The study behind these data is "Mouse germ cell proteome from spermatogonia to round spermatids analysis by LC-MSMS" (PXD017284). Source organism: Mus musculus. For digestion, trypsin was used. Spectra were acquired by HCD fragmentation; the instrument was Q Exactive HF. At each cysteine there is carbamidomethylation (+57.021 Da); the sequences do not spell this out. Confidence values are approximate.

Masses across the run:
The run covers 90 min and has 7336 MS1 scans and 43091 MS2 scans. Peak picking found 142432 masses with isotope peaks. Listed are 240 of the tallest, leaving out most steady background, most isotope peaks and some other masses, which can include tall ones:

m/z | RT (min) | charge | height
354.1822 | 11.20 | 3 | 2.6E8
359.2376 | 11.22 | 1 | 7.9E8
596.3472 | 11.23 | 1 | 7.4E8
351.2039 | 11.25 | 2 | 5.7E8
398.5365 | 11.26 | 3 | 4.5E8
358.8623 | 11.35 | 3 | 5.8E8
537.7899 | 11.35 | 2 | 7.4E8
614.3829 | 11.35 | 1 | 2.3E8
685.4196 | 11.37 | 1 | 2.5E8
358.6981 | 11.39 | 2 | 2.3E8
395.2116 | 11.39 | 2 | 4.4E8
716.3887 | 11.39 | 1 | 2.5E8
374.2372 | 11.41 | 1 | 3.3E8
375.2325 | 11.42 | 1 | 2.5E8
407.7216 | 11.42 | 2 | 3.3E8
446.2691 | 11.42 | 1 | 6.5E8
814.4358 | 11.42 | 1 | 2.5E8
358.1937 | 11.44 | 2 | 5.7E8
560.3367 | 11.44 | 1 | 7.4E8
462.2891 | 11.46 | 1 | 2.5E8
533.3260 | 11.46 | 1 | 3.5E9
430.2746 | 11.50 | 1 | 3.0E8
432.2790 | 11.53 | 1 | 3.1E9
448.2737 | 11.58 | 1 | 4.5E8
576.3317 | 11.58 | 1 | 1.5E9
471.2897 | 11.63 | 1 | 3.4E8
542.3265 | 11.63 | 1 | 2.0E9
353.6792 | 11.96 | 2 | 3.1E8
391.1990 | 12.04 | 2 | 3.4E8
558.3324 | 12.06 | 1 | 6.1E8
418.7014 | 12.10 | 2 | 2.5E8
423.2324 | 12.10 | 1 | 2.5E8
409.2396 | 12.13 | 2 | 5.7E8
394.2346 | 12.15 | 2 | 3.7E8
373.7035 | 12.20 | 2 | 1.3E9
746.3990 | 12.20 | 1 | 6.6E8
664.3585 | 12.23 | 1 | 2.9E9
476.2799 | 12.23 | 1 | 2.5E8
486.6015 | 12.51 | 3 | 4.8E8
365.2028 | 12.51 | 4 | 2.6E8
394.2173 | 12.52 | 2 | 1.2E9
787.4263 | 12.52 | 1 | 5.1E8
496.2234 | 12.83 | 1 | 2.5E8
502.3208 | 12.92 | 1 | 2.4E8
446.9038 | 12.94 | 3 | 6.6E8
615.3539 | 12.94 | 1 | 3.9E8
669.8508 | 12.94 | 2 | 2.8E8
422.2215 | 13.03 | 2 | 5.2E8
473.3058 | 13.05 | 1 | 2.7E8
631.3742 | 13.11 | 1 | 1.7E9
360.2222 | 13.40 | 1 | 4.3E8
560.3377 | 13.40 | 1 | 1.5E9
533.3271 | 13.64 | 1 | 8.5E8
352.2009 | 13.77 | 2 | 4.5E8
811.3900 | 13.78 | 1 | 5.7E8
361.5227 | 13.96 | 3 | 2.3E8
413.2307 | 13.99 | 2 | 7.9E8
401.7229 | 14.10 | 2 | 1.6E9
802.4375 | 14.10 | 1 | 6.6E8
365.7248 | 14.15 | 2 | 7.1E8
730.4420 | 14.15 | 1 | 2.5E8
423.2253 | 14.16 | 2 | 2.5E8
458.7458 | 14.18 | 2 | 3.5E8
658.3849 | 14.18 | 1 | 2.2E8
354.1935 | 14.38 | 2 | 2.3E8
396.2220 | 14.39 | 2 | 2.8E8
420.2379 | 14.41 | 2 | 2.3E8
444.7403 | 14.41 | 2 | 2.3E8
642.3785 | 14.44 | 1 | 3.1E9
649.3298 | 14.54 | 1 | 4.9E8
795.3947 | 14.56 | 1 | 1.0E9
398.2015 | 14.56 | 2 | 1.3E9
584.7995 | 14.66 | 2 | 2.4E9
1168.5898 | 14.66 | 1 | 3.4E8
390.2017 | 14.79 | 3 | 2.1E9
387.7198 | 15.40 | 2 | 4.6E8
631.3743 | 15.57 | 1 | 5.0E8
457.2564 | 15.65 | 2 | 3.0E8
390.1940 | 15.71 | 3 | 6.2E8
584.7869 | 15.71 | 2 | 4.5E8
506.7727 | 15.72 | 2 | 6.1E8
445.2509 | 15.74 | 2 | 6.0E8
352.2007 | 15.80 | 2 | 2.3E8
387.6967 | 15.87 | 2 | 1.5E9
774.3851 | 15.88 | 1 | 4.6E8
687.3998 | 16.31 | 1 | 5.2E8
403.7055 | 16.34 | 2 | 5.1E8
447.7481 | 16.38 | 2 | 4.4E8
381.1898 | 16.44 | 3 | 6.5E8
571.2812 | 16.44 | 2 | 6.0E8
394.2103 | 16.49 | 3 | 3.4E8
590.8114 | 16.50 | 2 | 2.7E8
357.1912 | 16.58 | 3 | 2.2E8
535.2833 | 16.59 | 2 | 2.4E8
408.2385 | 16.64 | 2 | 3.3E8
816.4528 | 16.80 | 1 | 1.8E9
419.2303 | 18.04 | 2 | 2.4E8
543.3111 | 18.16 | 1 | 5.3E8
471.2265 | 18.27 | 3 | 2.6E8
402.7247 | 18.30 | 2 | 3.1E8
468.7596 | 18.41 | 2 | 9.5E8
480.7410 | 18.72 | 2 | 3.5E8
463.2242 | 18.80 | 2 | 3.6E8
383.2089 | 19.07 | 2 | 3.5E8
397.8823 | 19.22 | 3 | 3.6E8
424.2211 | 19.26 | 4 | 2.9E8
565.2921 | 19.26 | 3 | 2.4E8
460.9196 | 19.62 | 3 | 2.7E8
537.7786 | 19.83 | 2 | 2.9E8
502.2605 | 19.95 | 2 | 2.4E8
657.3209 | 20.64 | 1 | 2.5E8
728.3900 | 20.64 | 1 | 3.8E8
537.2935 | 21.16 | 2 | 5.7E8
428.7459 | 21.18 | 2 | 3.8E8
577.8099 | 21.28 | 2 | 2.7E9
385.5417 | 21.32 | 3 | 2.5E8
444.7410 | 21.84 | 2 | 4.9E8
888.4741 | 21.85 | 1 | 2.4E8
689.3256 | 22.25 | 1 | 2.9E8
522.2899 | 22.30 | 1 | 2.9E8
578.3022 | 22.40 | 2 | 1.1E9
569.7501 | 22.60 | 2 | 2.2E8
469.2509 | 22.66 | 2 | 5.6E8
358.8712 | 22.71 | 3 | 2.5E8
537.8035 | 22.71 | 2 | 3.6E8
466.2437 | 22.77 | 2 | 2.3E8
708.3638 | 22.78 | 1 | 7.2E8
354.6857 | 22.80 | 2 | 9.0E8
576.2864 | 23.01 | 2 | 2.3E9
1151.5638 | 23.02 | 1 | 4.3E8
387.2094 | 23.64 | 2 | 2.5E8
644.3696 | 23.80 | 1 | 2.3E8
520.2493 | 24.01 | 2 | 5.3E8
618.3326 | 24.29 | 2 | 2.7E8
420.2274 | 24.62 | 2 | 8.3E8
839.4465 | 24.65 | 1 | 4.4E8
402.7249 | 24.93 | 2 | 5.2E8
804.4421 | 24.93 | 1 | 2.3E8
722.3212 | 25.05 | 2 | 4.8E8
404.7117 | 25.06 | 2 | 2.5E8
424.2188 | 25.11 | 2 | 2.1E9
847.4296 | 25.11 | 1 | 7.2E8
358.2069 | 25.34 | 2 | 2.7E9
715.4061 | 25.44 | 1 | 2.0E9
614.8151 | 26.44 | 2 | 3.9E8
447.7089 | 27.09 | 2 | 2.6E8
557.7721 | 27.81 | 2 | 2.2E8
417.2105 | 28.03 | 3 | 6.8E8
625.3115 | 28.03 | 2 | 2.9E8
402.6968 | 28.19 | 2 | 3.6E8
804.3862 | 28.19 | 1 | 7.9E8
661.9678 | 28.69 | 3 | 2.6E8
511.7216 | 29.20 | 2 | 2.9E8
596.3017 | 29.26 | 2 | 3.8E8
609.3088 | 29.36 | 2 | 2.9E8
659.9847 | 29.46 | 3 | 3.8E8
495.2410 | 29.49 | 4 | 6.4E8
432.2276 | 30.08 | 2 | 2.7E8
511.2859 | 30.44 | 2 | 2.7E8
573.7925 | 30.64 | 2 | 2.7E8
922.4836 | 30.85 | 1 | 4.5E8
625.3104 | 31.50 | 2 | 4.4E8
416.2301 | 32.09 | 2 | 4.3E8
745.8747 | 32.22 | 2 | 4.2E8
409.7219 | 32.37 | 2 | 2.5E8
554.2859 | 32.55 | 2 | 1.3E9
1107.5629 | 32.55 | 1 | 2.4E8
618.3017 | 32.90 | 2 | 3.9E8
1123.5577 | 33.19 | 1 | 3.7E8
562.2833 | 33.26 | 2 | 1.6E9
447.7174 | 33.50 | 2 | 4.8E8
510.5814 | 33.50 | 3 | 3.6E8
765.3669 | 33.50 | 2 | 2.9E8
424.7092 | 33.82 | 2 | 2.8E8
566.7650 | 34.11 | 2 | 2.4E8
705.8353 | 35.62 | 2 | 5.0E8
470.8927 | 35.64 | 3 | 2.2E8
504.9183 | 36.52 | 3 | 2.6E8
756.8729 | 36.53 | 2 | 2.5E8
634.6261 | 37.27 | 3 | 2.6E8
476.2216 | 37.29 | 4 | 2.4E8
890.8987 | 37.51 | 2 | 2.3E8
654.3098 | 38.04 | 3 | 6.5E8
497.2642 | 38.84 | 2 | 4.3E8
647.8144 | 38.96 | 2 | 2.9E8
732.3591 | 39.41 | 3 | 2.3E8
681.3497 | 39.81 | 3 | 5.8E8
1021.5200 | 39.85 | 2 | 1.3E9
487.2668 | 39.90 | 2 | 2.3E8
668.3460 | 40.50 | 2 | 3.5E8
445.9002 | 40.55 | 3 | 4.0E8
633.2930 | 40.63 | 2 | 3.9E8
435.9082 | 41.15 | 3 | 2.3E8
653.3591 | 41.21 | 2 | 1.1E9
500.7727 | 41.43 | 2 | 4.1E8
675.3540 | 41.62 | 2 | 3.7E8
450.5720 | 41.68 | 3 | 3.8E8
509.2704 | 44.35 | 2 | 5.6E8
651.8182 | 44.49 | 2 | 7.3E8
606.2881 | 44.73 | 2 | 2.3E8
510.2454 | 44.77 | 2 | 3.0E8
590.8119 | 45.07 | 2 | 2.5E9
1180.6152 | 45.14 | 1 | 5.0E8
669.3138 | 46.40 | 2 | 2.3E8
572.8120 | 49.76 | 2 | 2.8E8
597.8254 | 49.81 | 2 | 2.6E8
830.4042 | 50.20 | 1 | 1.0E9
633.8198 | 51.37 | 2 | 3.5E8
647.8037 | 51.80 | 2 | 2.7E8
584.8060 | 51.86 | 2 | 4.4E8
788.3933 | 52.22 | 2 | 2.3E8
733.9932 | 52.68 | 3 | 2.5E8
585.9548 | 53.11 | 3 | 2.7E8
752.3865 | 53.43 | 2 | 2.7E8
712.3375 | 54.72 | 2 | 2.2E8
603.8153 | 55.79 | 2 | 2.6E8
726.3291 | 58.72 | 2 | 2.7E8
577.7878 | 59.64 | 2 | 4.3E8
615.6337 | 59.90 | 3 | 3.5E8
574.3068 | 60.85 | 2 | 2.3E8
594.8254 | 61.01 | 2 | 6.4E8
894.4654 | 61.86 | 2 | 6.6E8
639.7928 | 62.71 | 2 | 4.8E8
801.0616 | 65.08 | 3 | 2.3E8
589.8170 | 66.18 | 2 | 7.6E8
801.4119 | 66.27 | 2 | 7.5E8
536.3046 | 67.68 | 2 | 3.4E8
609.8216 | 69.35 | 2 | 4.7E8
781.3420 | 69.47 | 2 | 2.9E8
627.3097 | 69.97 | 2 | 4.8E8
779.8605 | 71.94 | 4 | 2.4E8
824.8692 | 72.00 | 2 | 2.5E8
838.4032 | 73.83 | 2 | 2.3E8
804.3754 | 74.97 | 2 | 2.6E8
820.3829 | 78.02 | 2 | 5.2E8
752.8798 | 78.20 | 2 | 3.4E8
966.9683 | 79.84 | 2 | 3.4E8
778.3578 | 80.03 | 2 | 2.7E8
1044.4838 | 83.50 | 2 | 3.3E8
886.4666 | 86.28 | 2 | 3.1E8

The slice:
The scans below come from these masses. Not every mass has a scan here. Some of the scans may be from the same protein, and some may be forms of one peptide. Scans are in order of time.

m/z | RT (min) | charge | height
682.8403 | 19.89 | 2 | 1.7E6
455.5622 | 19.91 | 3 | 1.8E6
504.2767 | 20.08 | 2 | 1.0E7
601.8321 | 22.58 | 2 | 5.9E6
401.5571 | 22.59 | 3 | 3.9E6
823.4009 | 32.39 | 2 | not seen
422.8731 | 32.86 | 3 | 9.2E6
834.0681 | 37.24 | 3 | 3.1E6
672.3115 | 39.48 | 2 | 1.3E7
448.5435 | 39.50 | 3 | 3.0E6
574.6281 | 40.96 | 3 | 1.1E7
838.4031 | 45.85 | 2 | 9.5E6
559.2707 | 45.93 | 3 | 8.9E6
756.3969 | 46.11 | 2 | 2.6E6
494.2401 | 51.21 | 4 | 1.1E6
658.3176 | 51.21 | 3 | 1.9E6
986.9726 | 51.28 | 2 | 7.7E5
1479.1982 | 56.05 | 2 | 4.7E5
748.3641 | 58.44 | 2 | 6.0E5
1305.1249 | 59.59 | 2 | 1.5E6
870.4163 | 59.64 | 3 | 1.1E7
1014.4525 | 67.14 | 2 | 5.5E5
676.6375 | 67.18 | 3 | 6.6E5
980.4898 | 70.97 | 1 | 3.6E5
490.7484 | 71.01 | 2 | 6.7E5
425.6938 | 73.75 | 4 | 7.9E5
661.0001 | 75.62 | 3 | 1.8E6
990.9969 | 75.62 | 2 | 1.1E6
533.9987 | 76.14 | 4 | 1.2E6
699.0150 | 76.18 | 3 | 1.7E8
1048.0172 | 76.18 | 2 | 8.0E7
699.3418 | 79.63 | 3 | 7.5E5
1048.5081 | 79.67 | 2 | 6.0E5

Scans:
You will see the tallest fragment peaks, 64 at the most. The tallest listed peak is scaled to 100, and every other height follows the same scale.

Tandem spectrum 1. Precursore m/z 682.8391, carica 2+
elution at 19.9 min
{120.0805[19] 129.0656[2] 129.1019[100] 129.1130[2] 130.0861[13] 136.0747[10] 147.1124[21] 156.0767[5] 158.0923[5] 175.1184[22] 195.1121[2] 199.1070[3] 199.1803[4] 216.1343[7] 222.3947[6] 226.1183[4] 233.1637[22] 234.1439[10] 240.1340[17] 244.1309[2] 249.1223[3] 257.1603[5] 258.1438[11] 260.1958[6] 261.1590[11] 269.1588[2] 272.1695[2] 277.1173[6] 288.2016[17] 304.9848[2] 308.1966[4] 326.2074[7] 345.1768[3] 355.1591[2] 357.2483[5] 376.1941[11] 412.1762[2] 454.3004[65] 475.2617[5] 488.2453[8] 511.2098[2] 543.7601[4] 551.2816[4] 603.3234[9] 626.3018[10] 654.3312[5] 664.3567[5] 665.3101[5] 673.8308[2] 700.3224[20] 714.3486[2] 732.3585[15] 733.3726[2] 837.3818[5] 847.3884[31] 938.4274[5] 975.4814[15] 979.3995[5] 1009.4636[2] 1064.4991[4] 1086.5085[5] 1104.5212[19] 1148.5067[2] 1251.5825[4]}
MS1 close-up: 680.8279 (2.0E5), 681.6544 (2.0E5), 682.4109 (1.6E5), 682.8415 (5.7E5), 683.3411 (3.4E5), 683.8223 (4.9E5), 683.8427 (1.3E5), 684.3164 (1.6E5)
Top candidate: IFEKDEQVSNR, 0.99
From: Protein SIX6OS1 (Six6os1, Q9CTN5)
Explained peaks:
  120.0805 immonium F
  129.1130 immonium R
  158.0923 y1-NH3
  175.1184 y1
  233.1637 a2
  261.1590 b2
  376.1941 y3
  475.2617 y4
  488.2453 y8(2+)
  543.7601 y9-H2O(2+)
  603.3234 y5
  626.3018 y10(2+)
  673.8308 parent-H2O(2+)
  714.3486 y6-H2O
  732.3585 y6
  847.3884 y7
  975.4814 y8
  1086.5085 y9-H2O
  1104.5212 y9
  1251.5825 y10
Likely co-fragmented peptide: ILQATHPPSEDR [z=2] - y6 700.3224, y7 837.3818, y8 938.4274, y9 1009.4636

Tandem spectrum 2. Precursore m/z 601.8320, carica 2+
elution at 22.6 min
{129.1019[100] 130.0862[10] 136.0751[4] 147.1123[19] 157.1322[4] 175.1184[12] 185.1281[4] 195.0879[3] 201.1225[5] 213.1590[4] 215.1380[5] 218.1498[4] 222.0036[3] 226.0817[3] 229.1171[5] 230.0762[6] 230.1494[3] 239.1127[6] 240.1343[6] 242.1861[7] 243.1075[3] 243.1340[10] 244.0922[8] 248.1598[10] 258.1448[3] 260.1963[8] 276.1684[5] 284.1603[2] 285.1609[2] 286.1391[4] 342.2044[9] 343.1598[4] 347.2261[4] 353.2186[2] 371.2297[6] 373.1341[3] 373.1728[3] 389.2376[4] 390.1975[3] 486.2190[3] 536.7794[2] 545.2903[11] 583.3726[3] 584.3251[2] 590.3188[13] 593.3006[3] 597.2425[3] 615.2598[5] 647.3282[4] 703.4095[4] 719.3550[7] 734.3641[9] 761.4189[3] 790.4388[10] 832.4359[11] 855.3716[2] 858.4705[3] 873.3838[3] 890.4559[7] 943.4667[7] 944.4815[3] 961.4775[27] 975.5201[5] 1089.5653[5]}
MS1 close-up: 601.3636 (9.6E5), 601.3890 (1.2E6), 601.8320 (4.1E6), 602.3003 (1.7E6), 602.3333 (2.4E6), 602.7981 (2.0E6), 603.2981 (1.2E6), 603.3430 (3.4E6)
Top candidate: IKELENEVTK, 0.99
From: Bone marrow stromal antigen 2 (Bst2, Q8R2Q8)
Explained peaks:
  129.1019 y1-H2O
  130.0862 y1-NH3
  147.1123 y1
  230.1494 y2-H2O
  242.1861 b2
  248.1598 y2
  343.1598 internal-NEV
  347.2261 y3
  353.2186 b3-H2O
  371.2297 b3
  373.1341 internal-ENE
  486.2190 internal-ELEN
  536.7794 y9-NH3(2+)
  545.2903 y9(2+)
  590.3188 y5
  719.3550 y6
  832.4359 y7
  943.4667 y8-H2O
  961.4775 y8
  1089.5653 y9

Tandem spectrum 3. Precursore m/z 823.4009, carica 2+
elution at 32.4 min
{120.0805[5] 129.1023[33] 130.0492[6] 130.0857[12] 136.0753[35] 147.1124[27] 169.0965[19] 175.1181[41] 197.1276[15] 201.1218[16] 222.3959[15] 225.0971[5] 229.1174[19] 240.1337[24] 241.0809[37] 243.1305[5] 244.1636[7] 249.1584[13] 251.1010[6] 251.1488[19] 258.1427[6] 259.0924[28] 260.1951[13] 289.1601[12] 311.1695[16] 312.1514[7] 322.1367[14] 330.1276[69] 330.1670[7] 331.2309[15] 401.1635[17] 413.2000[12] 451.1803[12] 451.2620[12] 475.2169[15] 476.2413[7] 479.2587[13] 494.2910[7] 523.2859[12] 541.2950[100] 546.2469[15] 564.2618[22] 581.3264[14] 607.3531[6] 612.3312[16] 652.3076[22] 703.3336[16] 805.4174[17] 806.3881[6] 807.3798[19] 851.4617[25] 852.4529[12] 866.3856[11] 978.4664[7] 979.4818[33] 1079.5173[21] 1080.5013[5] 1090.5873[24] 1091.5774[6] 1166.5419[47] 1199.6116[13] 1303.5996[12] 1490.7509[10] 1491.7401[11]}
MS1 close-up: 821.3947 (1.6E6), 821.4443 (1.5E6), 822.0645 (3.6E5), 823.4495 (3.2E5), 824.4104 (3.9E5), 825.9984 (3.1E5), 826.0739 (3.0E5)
Top candidate: VELHSTCQTISVDR selected as M+1, 0.90
From: Transcription elongation factor SPT5 (Supt5h, O55201)
Explained peaks:
  175.1181 y1
  201.1218 a2
  229.1174 b2
  451.2620 a4
  476.2413 y4
  479.2587 b4
  652.3076 y11(2+)
  978.4664 y8
  1079.5173 y9
  1166.5419 y10
  1303.5996 y11

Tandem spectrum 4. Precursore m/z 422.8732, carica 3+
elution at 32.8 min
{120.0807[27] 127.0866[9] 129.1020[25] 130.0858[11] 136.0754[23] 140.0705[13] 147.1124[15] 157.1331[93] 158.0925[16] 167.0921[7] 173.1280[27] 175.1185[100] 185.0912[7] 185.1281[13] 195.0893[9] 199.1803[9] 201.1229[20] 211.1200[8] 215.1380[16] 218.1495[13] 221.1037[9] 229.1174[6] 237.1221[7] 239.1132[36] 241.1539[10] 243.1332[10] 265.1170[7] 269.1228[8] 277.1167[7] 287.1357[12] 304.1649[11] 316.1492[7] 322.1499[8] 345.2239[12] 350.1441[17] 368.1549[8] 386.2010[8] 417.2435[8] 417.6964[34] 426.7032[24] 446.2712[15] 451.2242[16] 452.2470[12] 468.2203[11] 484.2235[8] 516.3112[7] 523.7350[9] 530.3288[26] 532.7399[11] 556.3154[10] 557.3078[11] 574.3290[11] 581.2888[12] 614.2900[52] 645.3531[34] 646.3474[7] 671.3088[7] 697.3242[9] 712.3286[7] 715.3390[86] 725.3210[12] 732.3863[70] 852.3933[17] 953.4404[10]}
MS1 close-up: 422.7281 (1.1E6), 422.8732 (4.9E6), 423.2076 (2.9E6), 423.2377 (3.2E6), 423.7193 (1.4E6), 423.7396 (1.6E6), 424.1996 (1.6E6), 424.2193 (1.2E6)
Top candidate: LCFNSDLELR, 0.75
Explained peaks:
  120.0807 immonium F
  158.0925 y1-NH3
  175.1185 y1
  316.1492 internal-SDL
  417.2435 y3
  530.3288 y4
  645.3531 y5
  732.3863 y6

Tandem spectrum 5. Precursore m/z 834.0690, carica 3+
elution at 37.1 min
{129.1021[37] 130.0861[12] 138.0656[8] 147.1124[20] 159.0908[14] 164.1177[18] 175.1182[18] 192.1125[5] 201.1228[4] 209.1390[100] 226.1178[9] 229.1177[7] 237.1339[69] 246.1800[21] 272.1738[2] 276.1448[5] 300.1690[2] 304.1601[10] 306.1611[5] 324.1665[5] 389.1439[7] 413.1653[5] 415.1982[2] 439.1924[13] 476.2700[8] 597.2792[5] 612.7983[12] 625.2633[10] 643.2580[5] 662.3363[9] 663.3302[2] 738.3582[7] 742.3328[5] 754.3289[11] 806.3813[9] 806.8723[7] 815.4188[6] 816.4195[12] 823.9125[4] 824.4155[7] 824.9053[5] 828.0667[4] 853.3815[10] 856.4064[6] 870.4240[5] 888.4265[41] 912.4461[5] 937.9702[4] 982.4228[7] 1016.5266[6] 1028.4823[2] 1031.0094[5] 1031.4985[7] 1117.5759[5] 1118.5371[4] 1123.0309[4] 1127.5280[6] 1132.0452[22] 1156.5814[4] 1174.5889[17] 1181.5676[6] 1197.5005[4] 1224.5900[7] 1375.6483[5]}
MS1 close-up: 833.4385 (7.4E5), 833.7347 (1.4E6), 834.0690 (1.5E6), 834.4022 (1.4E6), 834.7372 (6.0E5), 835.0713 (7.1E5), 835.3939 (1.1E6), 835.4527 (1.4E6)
Top candidate: HVSDWLDETNKGTKPEGETEVK selected as M+1, 0.99
From: Spermatid perinuclear RNA-binding protein (Strbp, Q91WM1)
Explained peaks:
  129.1021 y1-H2O
  130.0861 y1-NH3
  147.1124 y1
  159.0908 immonium W
  201.1228 internal-LD-CO
  209.1390 a2
  229.1177 internal-LD
  237.1339 b2
  246.1800 y2
  272.1738 internal-WL-CO
  300.1690 internal-WL
  324.1665 b3
  389.1439 internal-SDW
  413.1653 internal-PEGE
  415.1982 internal-DWL
  439.1924 b4
  476.2700 y4
  597.2792 a5
  625.2633 b5
  643.2580 internal-PEGETE
  662.3363 y6
  738.3582 b6
  742.3328 b13(2+)
  806.3813 b14(2+)
  823.9125 y15(2+)
  824.4155 y15(2+) iso1
  828.0667 parent-NH3(3+)
  853.3815 b7
  870.4240 y8-H2O
  888.4265 y8
  937.9702 y17(2+)
  982.4228 b8
  1016.5266 y9
  1031.0094 y18(2+)
  1117.5759 y10
  1123.0309 y20-H2O(2+)
  1127.5280 b20(2+)
  1132.0452 y20(2+)
  1156.5814 y11-H2O
  1174.5889 y11
  1181.5676 y21(2+)
  1197.5005 b10

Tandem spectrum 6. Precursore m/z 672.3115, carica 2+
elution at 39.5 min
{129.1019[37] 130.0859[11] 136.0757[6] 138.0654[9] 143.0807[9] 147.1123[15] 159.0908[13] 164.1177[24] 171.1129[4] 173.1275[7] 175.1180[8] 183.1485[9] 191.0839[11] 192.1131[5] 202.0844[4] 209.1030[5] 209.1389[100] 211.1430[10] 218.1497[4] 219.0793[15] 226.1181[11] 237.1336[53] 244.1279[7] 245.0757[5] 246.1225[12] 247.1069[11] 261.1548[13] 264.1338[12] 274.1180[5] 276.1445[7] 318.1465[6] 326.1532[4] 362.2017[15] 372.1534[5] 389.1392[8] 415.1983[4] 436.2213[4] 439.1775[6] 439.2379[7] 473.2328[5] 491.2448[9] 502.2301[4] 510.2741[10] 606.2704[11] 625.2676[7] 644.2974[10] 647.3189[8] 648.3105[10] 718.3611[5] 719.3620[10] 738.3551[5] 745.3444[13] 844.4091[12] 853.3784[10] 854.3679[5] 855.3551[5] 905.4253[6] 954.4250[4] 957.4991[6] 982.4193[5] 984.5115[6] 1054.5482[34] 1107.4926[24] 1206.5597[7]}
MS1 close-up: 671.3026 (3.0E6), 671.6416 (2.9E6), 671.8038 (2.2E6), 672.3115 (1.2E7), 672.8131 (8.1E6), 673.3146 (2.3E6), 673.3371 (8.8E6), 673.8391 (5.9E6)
Top candidate: HVSDWLDETNK, 0.99
From: Spermatid perinuclear RNA-binding protein (Strbp, Q91WM1)
Explained peaks:
  129.1019 y1-H2O
  130.0859 y1-NH3
  147.1123 y1
  159.0908 immonium W
  209.1389 a2
  237.1336 b2
  244.1279 y2-NH3
  245.0757 internal-DE
  261.1548 y2
  362.2017 y3
  415.1983 internal-DWL
  473.2328 y4-H2O
  491.2448 y4
  502.2301 internal-SDWL
  606.2704 y5
  625.2676 b5
  738.3551 b6
  853.3784 b7
  905.4253 y7
  954.4250 a8
  982.4193 b8
  1107.4926 y9
  1206.5597 y10

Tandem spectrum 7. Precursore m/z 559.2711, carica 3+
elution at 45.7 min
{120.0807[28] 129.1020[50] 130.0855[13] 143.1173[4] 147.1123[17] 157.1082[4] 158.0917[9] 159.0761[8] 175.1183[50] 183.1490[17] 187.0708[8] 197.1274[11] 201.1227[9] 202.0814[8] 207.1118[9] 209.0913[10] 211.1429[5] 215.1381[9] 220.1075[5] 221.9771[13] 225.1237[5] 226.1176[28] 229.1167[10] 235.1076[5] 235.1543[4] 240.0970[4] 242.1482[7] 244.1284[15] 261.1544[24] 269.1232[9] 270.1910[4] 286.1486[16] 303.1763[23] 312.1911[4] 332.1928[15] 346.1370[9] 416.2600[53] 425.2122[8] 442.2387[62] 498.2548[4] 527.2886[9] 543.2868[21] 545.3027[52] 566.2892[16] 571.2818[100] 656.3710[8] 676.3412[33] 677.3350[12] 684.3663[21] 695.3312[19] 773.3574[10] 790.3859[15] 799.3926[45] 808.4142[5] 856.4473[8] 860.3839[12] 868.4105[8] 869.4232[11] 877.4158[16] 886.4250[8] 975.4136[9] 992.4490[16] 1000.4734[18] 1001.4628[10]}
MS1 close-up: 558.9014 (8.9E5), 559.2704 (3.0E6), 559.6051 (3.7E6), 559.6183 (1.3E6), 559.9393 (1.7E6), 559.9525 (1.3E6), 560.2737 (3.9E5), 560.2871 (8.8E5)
Top candidate: RIGDELDSNMELQR, 0.99
From: Apoptosis regulator BAX (Bax, Q07813)
Explained peaks:
  157.1082 y1-H2O
  158.0917 y1-NH3
  175.1183 y1
  201.1227 internal-LD-CO
  202.0814 internal-SN
  229.1167 internal-LD
  242.1482 internal-LQ
  270.1910 b2
  303.1763 y2
  416.2600 y3
  425.2122 b4-NH3
  442.2387 b4
  527.2886 y4-H2O
  543.2868 a5
  545.3027 y4
  571.2818 b5
  656.3710 a6
  676.3412 y5
  684.3663 b6
  773.3574 y6-NH3
  790.3859 y6
  799.3926 b7
  860.3839 y7-NH3
  868.4105 b8-H2O
  877.4158 y7
  886.4250 b8
  975.4136 y8-NH3
  992.4490 y8
  1000.4734 b9

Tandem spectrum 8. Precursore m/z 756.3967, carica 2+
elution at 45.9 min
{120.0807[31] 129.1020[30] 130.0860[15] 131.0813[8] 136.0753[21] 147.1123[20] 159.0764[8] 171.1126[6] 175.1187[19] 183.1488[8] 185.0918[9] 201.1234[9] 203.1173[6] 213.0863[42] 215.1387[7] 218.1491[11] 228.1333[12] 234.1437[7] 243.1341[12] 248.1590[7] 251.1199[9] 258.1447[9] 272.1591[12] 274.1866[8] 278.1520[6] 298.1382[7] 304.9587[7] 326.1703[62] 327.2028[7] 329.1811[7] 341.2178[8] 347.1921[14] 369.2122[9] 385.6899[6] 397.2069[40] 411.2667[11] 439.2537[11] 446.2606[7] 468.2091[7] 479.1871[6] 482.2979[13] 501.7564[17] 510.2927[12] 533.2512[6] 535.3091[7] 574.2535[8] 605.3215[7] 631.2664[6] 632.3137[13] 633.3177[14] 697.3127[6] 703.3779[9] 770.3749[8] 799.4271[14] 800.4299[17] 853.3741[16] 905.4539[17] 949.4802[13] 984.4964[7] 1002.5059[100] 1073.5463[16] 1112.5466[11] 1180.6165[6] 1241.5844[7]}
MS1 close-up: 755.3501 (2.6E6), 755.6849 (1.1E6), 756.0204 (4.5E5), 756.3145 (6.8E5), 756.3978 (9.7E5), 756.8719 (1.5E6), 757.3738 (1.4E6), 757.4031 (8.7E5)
Top candidate: IPDLAPPASDSTVTK, 0.99
From: Serine/threonine-protein kinase N2 (Pkn2, Q8BWW9)
Explained peaks:
  129.1020 y1-H2O
  130.0860 y1-NH3
  147.1123 y1
  183.1488 a2
  248.1590 y2
  326.1703 b3
  397.2069 internal-PDLA
  439.2537 b4
  468.2091 internal-PPASD
  482.2979 a5
  501.7564 y10(2+)
  510.2927 b5
  535.3091 y5
  905.4539 y9
  984.4964 y10-H2O
  1002.5059 y10
  1073.5463 y11

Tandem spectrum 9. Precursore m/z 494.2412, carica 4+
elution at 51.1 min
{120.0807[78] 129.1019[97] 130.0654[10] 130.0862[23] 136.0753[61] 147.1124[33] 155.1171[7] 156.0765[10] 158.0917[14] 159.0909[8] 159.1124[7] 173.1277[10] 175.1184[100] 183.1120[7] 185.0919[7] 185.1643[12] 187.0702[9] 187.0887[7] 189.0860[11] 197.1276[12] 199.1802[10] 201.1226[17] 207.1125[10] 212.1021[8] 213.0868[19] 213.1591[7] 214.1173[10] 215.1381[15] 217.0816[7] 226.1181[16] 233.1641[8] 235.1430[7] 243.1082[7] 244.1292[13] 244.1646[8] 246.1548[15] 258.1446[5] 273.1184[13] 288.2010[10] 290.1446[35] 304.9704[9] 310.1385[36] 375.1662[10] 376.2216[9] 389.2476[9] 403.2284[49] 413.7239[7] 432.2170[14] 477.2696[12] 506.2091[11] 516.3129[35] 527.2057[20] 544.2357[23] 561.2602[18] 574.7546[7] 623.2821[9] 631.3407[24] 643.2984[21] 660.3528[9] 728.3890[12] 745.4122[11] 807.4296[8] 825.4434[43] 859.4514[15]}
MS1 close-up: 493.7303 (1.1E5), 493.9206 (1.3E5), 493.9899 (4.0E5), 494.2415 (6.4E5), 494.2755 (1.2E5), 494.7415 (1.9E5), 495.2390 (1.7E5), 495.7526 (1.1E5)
Top candidate: KDGENVMMKDPPDLLDR selected as M+1, 0.99
From: Spermatid perinuclear RNA-binding protein (Strbp, Q91WM1)
Explained peaks:
  158.0917 y1-NH3
  175.1184 y1
  226.1181 b2-H2O
  244.1292 b2
  273.1184 y2-NH3
  290.1446 y2
  310.1385 internal-DPP
  375.1662 internal-MKD
  403.2284 y3
  506.2091 internal-MMKD
  516.3129 y4
  527.2057 b5-NH3
  544.2357 b5
  574.7546 b10(2+)
  623.2821 b11(2+)
  631.3407 y5
  643.2984 b6
  728.3890 y6
  807.4296 y7-H2O
  825.4434 y7

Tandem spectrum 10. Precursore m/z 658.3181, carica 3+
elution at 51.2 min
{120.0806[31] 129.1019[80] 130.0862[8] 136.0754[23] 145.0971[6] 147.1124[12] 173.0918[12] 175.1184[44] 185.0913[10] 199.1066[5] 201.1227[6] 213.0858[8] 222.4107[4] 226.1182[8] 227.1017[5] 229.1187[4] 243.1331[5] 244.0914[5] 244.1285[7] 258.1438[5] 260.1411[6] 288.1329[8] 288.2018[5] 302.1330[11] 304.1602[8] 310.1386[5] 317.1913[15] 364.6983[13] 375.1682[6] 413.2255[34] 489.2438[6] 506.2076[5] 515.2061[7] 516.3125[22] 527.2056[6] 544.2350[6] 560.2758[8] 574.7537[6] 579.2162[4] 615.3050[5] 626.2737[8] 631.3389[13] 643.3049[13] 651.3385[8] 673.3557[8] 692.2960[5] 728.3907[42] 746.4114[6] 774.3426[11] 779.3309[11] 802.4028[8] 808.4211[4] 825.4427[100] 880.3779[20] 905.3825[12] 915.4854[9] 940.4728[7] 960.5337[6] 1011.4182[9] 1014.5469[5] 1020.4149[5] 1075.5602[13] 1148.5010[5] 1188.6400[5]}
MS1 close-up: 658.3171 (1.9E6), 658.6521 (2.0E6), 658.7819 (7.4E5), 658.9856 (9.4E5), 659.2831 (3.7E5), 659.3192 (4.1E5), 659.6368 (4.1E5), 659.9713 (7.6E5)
Top candidate: KDGENVMMKDPPDLLDR, 0.99
From: Spermatid perinuclear RNA-binding protein (Strbp, Q91WM1)
Explained peaks:
  175.1184 y1
  185.0913 internal-DP-CO
  201.1227 internal-DL-CO
  213.0858 internal-DP
  226.1182 b2-H2O
  227.1017 b2-NH3
  229.1187 internal-DL
  244.0914 internal-EN
  244.1285 b2
  260.1411 internal-MK
  310.1386 internal-DPP
  364.6983 y6(2+)
  375.1682 internal-MKD
  413.2255 y7(2+)
  506.2076 internal-MMKD
  516.3125 y4
  527.2056 b5-NH3
  544.2350 b5
  574.7537 b10(2+)
  615.3050 a6
  626.2737 b6-NH3
  631.3389 y5
  643.3049 b6
  728.3907 y6
  774.3426 b7
  808.4211 y7-NH3
  825.4427 y7
  905.3825 b8
  940.4728 y8
  1148.5010 b10

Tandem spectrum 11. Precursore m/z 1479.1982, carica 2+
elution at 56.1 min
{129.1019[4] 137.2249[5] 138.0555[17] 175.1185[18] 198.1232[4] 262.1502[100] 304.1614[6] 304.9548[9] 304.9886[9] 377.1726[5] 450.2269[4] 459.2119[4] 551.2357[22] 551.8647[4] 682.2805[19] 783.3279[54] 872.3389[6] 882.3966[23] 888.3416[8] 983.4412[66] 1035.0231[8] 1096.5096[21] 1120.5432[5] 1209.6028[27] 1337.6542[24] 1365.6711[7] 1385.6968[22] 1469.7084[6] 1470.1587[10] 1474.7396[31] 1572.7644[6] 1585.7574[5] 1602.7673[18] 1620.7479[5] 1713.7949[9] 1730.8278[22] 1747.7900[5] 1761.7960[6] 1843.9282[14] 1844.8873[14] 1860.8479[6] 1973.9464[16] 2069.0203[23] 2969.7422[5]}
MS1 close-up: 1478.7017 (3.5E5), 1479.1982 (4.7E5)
Top candidate: LTEDEEGNPQLQQHQLITVTMSSDSR selected as M+1, 0.99
From: Pyruvate dehydrogenase protein X component, mitochondrial (Pdhx, Q8BKZ9)
Explained peaks:
  175.1185 y1
  262.1502 y2
  377.1726 y3
  459.2119 b4
  551.2357 y5
  682.2805 y6
  783.3279 y7
  882.3966 y8
  888.3416 b8
  983.4412 y9
  1035.0231 y18(2+)
  1096.5096 y10
  1120.5432 y20(2+)
  1209.6028 y11
  1337.6542 y12
  1469.7084 parent-H2O(2+)
  1470.1587 parent-NH3(2+)
  1474.7396 y13
  1585.7574 y14-NH3
  1602.7673 y14
  1713.7949 y15-NH3
  1730.8278 y15
  1747.7900 b15
  1843.9282 y16
  1860.8479 b16
  1973.9464 b17
  2069.0203 y18

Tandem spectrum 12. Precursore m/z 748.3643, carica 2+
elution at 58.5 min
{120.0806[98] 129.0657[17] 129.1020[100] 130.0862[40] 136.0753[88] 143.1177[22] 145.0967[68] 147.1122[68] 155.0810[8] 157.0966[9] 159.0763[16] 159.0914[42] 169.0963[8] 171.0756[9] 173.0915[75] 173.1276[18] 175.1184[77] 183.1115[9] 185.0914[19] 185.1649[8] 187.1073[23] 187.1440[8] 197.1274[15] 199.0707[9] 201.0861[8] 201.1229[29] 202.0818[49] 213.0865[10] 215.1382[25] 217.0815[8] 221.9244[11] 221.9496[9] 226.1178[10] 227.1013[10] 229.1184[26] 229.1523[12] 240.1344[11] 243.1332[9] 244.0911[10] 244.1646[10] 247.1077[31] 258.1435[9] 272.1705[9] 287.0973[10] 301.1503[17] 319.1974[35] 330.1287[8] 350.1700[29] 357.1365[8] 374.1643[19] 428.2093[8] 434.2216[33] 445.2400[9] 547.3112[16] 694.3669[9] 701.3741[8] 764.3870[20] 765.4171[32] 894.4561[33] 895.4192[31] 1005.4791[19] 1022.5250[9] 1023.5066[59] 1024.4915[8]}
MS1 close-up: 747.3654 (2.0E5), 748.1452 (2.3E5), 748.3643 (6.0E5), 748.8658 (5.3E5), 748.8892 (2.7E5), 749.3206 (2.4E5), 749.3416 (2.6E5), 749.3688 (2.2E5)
Top candidate: TASNVEEAFIN(deam)TAK, 0.99
From: Ras-related protein Rab-2A (Rab2a, P53994)
Explained peaks:
  120.0806 immonium F
  129.1020 y1-H2O
  130.0862 y1-NH3
  145.0967 a2
  147.1122 y1
  155.0810 b2-H2O
  159.0763 internal-AS
  173.0915 b2
  199.0707 internal-N(deam)T-H2O
  201.0861 internal-EA
  201.1229 y2-NH3
  202.0818 internal-SN
  217.0815 internal-N(deam)T
  229.1184 internal-VE
  301.1503 internal-SNV
  319.1974 y3
  330.1287 internal-EEA
  357.1365 b4-NH3
  374.1643 b4
  434.2216 y4
  547.3112 y5
  694.3669 y6
  765.4171 y7
  894.4561 y8
  1005.4791 y9-H2O
  1023.5066 y9

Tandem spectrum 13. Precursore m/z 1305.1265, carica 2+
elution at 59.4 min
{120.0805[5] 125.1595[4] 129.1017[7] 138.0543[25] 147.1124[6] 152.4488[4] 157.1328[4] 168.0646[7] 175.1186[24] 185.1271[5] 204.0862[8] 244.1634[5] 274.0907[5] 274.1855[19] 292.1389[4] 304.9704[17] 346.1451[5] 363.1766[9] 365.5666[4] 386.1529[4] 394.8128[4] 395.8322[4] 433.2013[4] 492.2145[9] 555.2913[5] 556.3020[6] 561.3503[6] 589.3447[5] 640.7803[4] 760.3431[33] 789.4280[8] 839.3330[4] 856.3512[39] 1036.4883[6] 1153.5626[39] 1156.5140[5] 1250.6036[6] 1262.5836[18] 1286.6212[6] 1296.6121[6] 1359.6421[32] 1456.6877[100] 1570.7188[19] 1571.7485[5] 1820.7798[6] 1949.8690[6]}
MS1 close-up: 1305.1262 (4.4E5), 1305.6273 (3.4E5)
Top candidate: LALPGHAESYNPPPEYLPTEEER, 0.99
From: Ribosome biogenesis protein BOP1 (Bop1, P97452)
Explained peaks:
  157.1328 a2
  175.1186 y1
  185.1271 b2
  292.1389 internal-PGH
  363.1766 internal-PGHA
  433.2013 y3
  492.2145 internal-PGHAE
  561.3503 a6
  589.3447 b6
  760.3431 y6
  789.4280 b8
  1036.4883 y8
  1153.5626 b11
  1156.5140 y20(2+)
  1250.6036 b12
  1262.5836 y10
  1296.6121 parent-NH3(2+)
  1359.6421 y11
  1456.6877 y12
  1570.7188 y13
  1949.8690 y16

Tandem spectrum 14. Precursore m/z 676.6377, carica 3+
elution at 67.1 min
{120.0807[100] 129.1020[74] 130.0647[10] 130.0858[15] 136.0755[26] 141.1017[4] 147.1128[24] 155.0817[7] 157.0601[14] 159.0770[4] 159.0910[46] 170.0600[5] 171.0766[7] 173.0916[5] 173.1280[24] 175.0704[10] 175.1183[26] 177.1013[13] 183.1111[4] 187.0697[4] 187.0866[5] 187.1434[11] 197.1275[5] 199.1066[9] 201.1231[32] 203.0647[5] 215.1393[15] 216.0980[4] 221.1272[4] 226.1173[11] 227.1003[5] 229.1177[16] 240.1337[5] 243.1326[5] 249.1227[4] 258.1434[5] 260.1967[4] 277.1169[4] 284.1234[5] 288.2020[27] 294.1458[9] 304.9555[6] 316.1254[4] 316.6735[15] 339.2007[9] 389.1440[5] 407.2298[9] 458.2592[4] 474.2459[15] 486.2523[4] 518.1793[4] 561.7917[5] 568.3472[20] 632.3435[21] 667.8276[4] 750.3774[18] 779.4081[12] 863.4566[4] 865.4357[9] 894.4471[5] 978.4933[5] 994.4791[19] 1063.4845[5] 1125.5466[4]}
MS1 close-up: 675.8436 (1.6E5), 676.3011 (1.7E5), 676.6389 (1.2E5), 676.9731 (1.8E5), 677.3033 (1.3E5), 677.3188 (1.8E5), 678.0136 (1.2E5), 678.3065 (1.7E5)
Top candidate: SDWEVKEEMDFPQLM(ox)K, 0.99
From: Eukaryotic translation initiation factor 3 subunit D (Eif3d, O70194)
Explained peaks:
  120.0807 immonium F
  129.1020 y1-H2O
  130.0858 y1-NH3
  147.1128 y1
  159.0910 immonium W
  175.0704 a2
  203.0647 b2
  277.1169 y2-NH3
  294.1458 y2
  316.6735 y5(2+)
  339.2007 internal-PQL
  389.1440 b3
  407.2298 y3
  518.1793 b4
  632.3435 y5
  779.4081 y6
  894.4471 y7
Likely co-fragmented peptide: DLKEEFTEALR [z=2] - y1 175.1183, b2 229.1177, y2 288.2020, b4 486.2523, y7 865.4357, y8 994.4791, b9 1063.4845

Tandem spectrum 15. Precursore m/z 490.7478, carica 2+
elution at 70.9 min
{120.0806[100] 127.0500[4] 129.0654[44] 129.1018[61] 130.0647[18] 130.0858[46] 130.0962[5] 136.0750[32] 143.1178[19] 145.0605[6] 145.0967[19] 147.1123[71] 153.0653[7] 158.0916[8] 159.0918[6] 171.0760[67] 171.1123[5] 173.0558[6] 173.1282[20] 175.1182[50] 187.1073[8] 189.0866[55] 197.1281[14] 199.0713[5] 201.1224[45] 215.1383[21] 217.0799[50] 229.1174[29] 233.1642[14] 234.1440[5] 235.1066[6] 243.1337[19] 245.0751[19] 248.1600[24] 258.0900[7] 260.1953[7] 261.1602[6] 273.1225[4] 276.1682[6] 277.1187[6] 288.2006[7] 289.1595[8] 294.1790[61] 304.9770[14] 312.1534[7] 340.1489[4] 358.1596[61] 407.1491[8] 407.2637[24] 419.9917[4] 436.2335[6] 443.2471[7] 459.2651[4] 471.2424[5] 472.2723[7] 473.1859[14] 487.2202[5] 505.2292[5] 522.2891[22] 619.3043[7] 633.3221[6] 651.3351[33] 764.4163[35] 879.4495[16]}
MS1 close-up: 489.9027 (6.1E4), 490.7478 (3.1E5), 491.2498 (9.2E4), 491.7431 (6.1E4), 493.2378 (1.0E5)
Top candidate: TDIEDLFK, 0.99
From: 1-phosphatidylinositol 4,5-bisphosphate phosphodiesterase (Plcb4, Q91UZ1)
Explained peaks:
  120.0806 immonium F
  129.1018 y1-H2O
  130.0858 y1-NH3
  147.1123 y1
  189.0866 a2
  199.0713 b2-H2O
  201.1224 internal-DI-CO
  215.1383 internal-IE-CO
  217.0799 b2
  229.1174 internal-DI
  233.1642 internal-LF-CO
  243.1337 internal-IE
  245.0751 internal-ED
  261.1602 internal-LF
  276.1682 y2-H2O
  294.1790 y2
  312.1534 b3-H2O
  340.1489 internal-DIE-H2O
  358.1596 internal-DIE
  407.2637 y3
  471.2424 internal-IEDL
  473.1859 internal-DIED
  505.2292 internal-EDLF
  522.2891 y4
  633.3221 y5-H2O
  651.3351 y5
  764.4163 y6
  879.4495 y7

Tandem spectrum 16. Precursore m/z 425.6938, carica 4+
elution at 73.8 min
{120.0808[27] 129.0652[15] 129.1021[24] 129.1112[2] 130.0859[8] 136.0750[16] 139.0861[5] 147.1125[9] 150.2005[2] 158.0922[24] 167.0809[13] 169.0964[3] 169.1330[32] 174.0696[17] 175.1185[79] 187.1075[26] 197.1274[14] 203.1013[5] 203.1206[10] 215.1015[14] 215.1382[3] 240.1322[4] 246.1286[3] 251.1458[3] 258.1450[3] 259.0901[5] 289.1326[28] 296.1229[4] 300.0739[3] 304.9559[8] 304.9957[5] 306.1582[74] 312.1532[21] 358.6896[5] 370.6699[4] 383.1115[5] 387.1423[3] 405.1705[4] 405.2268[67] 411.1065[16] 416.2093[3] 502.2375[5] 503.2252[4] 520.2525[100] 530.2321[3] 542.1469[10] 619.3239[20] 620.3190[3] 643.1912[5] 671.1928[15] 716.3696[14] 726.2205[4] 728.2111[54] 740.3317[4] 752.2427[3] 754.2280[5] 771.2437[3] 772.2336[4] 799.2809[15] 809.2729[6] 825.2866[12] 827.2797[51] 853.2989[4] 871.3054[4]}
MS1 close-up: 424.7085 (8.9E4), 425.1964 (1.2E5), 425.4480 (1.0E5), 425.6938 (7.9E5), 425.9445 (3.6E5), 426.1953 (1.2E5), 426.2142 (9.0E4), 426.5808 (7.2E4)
Top candidate: GAEEMETVIPVDVMR and an aluminium ion in place of three protons (+23.958 Da), position not fixed by the fragments, 0.90
From: Parkinson disease protein 7 homolog (Park7, Q99LX0)
Explained peaks:
  129.0652 b2
  129.1112 immonium R
  158.0922 y1-NH3
  169.1330 internal-PV-CO
  175.1185 y1
  187.1075 internal-VD-CO
  197.1274 internal-PV
  215.1015 internal-VD
  289.1326 y2-NH3
  306.1582 y2
  312.1532 internal-PVD
  358.6896 y6(2+)
  383.1115 a4
  405.2268 y3
  411.1065 b4
  502.2375 y4-H2O
  503.2252 y4-NH3
  520.2525 y4
  542.1469 b5
  619.3239 y5
  643.1912 a6
  671.1928 b6
  716.3696 y6
  754.2280 b7-H2O
  772.2336 b7
  853.2989 b8-H2O
  871.3054 b8

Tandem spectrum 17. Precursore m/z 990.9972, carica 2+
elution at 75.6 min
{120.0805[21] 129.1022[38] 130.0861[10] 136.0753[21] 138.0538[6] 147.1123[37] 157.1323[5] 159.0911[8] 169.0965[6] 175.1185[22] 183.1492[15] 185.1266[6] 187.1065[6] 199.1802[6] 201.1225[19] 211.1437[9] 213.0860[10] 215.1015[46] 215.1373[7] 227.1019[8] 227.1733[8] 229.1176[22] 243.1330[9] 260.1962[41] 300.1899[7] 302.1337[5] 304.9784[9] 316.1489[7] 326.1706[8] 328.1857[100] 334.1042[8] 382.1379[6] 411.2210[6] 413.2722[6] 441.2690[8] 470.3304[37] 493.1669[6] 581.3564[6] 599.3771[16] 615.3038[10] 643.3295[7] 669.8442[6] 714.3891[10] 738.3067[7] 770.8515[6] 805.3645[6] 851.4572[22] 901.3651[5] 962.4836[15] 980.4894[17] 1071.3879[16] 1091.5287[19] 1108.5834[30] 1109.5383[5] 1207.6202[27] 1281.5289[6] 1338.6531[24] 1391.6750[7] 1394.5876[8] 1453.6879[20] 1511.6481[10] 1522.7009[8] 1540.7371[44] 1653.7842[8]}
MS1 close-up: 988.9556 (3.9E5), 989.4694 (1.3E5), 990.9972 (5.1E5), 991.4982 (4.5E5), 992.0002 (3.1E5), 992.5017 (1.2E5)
Top candidate: VDLLSDMVQEHDEPILK, 0.99
From: Nucleosome assembly protein 1-like 1 (Nap1l1, P28656)
Explained peaks:
  129.1022 y1-H2O
  130.0861 y1-NH3
  147.1123 y1
  183.1492 internal-PI-CO
  187.1065 a2
  199.1802 internal-LL-CO
  201.1225 internal-LS
  211.1437 internal-PI
  215.1015 b2
  227.1019 internal-EP
  227.1733 internal-LL
  229.1176 internal-DL
  260.1962 y2
  300.1899 a3
  316.1489 internal-LSD
  328.1857 b3
  334.1042 internal-SDM
  413.2722 a4
  441.2690 b4
  470.3304 y4
  581.3564 y5-H2O
  599.3771 y5
  643.3295 b6
  669.8442 y11(2+)
  714.3891 y6
  770.8515 y13(2+)
  851.4572 y7
  962.4836 y8-H2O
  980.4894 y8
  1091.5287 y9-NH3
  1108.5834 y9
  1207.6202 y10
  1338.6531 y11
  1453.6879 y12
  1511.6481 b13
  1522.7009 y13-H2O
  1540.7371 y13
  1653.7842 y14

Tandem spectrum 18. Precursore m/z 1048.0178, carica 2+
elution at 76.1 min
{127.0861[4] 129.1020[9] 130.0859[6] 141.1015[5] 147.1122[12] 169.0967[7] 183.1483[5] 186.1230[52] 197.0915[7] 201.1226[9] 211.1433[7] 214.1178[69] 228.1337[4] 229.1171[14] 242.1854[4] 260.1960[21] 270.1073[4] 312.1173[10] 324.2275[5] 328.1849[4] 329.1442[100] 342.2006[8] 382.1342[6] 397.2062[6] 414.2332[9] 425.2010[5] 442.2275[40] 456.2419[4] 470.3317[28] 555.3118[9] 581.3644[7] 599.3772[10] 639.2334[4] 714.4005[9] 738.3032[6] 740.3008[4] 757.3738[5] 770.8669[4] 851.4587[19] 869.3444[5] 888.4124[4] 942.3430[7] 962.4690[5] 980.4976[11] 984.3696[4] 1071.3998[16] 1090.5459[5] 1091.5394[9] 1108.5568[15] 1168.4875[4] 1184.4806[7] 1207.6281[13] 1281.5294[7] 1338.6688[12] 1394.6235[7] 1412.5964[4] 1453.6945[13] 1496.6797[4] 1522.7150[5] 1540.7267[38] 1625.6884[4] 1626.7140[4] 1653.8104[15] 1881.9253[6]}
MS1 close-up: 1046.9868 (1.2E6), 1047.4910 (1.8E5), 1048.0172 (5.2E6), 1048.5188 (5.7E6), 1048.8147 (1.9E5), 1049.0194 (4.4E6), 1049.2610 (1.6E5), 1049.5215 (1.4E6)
Compared with scan 17, this peptide measures about 114.04 Da heavier. The peaks in common include that scan's y7, y8, y10, y11, y12, y13, y13(2+) and y14. Shifted by that mass: scan 17's b2 to 329.1442 (b3 here), b3 to 442.2275 (b4 here), b4 to 555.3118 (b5 here), b6 to 757.3738 (b7 here).
Top candidate: NVDLLSDMVQEHDEPILK, 0.99
From: Nucleosome assembly protein 1-like 1 (Nap1l1, P28656)
Explained peaks:
  129.1020 y1-H2O
  130.0859 y1-NH3
  147.1122 y1
  183.1483 internal-PI-CO
  186.1230 a2
  197.0915 b2-NH3
  201.1226 internal-LS
  211.1433 internal-PI
  214.1178 b2
  228.1337 internal-VQ
  229.1171 internal-DL
  242.1854 y2-H2O
  260.1960 y2
  312.1173 b3-NH3
  324.2275 internal-PIL
  328.1849 internal-VDL
  329.1442 b3
  342.2006 internal-DLL
  382.1342 internal-EHD
  414.2332 a4
  425.2010 b4-NH3
  442.2275 b4
  470.3317 y4
  555.3118 b5
  581.3644 y5-H2O
  599.3772 y5
  714.4005 y6
  757.3738 b7
  770.8669 y13(2+)
  851.4587 y7
  888.4124 b8
  980.4976 y8
  1090.5459 y9-H2O
  1091.5394 y9-NH3
  1108.5568 y9
  1207.6281 y10
  1338.6688 y11
  1453.6945 y12
  1522.7150 y13-H2O
  1540.7267 y13
  1653.8104 y14
  1881.9253 y16

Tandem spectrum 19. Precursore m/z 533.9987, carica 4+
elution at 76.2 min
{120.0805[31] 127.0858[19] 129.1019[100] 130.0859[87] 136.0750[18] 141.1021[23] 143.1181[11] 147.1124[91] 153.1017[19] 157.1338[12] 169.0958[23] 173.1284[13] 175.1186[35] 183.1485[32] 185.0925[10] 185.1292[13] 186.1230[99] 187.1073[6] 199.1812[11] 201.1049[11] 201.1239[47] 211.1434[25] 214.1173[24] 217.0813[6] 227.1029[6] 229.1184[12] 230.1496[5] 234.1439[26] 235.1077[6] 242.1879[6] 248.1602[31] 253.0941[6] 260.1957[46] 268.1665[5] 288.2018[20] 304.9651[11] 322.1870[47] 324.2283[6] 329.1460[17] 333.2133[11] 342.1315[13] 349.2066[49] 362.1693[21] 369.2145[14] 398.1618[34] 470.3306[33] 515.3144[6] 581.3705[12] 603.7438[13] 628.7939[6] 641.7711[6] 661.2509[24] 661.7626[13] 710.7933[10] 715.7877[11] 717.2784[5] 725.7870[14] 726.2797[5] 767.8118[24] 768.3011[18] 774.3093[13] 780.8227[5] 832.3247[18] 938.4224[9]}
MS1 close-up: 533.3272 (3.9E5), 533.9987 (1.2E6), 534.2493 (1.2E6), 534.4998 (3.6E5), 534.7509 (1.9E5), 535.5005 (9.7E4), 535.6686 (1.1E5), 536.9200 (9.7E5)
Top candidate: NVDLLSDMVQEHDEPILK + a calcium ion in place of two protons (+37.947 Da) (site open), 0.40
From: Nucleosome assembly protein 1-like 1 (Nap1l1, P28656), if the peptide is right
Explained peaks:
  129.1019 y1-H2O
  130.0859 y1-NH3
  147.1124 y1
  186.1230 a2
  214.1173 b2
  260.1957 y2
  324.2283 internal-PIL
  329.1460 b3
  470.3306 y4
  581.3705 y5-H2O
  767.8118 b13(2+)
  780.8227 y13-H2O(2+)
  832.3247 b14(2+)

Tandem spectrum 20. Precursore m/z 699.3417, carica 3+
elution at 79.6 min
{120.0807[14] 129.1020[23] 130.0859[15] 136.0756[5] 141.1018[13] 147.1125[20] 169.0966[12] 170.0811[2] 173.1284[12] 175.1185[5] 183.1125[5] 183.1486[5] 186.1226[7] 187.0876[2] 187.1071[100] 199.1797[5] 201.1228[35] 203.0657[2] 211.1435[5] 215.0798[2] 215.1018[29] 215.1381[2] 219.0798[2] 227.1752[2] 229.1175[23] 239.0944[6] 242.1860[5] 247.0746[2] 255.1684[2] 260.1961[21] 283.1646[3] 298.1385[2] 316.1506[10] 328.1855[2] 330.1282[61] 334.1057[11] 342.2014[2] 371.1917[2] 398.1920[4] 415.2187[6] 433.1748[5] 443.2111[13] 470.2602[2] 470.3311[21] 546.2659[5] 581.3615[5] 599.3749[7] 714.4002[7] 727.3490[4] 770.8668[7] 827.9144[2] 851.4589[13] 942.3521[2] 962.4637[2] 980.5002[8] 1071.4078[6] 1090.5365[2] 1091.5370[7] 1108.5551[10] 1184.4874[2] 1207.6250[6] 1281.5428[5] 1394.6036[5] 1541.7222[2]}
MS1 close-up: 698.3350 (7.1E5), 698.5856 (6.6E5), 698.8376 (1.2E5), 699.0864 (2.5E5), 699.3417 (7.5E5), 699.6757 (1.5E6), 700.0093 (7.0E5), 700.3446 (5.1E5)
Compared with scan 18, the neutral mass is about 0.98 Da heavier. Shared peaks include scan 18's y4, y5, y6, y7, y8, y9, y10 and y13(2+). Moved by the same mass: scan 18's b2 to 215.1018, b3 to 330.1282, b4 to 443.2111.
Top candidate: N(deam)VDLLSDMVQEHDEPILK, 0.98
From: Nucleosome assembly protein 1-like 1 (Nap1l1, P28656)
Explained peaks:
  129.1020 y1-H2O
  130.0859 y1-NH3
  147.1125 y1
  173.1284 internal-LS-CO
  183.1125 internal-LS-H2O
  183.1486 internal-PI-CO
  187.1071 a2
  199.1797 internal-LL-CO
  201.1228 internal-LS
  203.0657 internal-SD
  211.1435 internal-PI
  215.1018 b2
  219.0798 internal-DM-CO
  227.1752 internal-LL
  229.1175 internal-DL
  242.1860 y2-H2O
  247.0746 internal-DM
  260.1961 y2
  298.1385 internal-LSD-H2O
  316.1506 internal-LSD
  328.1855 internal-VDL
  330.1282 b3
  334.1057 internal-SDM
  342.2014 internal-DLL
  415.2187 a4
  433.1748 internal-SDMV
  443.2111 b4
  470.3311 y4
  546.2659 y9-NH3(2+)
  581.3615 y5-H2O
  599.3749 y5
  714.4002 y6
  727.3490 y12(2+)
  770.8668 y13(2+)
  851.4589 y7
  980.5002 y8
  1091.5370 y9-NH3
  1108.5551 y9
  1207.6250 y10

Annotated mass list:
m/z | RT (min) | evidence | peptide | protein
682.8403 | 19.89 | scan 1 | IFEKDEQVSNR | Six6os1
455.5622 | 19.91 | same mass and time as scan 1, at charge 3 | IFEKDEQVSNR | Six6os1
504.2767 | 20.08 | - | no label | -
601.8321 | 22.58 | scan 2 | IKELENEVTK | Bst2
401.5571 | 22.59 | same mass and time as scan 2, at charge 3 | IKELENEVTK | Bst2
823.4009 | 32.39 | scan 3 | VELHSTCQTISVDR selected as M+1 | Supt5h
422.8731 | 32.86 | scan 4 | LCFNSDLELR (uncertain) | -
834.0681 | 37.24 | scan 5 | HVSDWLDETNKGTKPEGETEVK selected as M+1 | Strbp
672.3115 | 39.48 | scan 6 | HVSDWLDETNK | Strbp
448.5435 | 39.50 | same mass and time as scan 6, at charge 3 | HVSDWLDETNK | Strbp
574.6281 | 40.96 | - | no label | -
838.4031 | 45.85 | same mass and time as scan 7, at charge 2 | RIGDELDSNMELQR | Bax
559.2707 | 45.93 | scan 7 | RIGDELDSNMELQR | Bax
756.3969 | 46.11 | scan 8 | IPDLAPPASDSTVTK | Pkn2
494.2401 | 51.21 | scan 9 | KDGENVMMKDPPDLLDR selected as M+1 | Strbp
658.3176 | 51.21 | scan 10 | KDGENVMMKDPPDLLDR | Strbp
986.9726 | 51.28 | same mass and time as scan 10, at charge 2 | KDGENVMMKDPPDLLDR | Strbp
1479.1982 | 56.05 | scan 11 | LTEDEEGNPQLQQHQLITVTMSSDSR selected as M+1 | Pdhx
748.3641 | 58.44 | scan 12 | TASNVEEAFIN(deam)TAK | Rab2a
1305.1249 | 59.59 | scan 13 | LALPGHAESYNPPPEYLPTEEER | Bop1
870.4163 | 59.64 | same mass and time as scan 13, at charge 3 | LALPGHAESYNPPPEYLPTEEER | Bop1
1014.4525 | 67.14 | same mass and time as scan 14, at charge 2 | SDWEVKEEMDFPQLM(ox)K | Eif3d
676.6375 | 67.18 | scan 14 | SDWEVKEEMDFPQLM(ox)K | Eif3d
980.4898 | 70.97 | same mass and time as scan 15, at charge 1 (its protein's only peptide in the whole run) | TDIEDLFK | Plcb4 (rests on one peptide)
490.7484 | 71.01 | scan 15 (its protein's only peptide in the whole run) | TDIEDLFK | Plcb4 (rests on one peptide)
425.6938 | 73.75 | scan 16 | GAEEMETVIPVDVMR plus an aluminium ion in place of three protons (+23.958 Da), site not determined | Park7
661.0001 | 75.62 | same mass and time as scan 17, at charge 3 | VDLLSDMVQEHDEPILK | Nap1l1
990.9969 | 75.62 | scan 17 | VDLLSDMVQEHDEPILK | Nap1l1
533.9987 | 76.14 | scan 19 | NVDLLSDMVQEHDEPILK with a calcium ion in place of two protons (+37.947 Da); the site is not settled (only a guess) | Nap1l1, if the peptide is right
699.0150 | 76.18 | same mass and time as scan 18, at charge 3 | NVDLLSDMVQEHDEPILK | Nap1l1
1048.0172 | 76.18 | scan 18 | NVDLLSDMVQEHDEPILK | Nap1l1
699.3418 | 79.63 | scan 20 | N(deam)VDLLSDMVQEHDEPILK | Nap1l1
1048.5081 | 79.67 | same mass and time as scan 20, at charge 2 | N(deam)VDLLSDMVQEHDEPILK | Nap1l1

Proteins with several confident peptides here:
- Scans 5, 6, 9 and 10: 3 peptides of Spermatid perinuclear RNA-binding protein (Strbp, Q91WM1). These scans cover residues 44-65 and 176-192 of its 672 residues.
- Scans 17, 18 and 20: 2 peptides of Nucleosome assembly protein 1-like 1 (Nap1l1, P28656). These scans cover residues 177-194 of its 391 residues. Scan 19 may belong here too.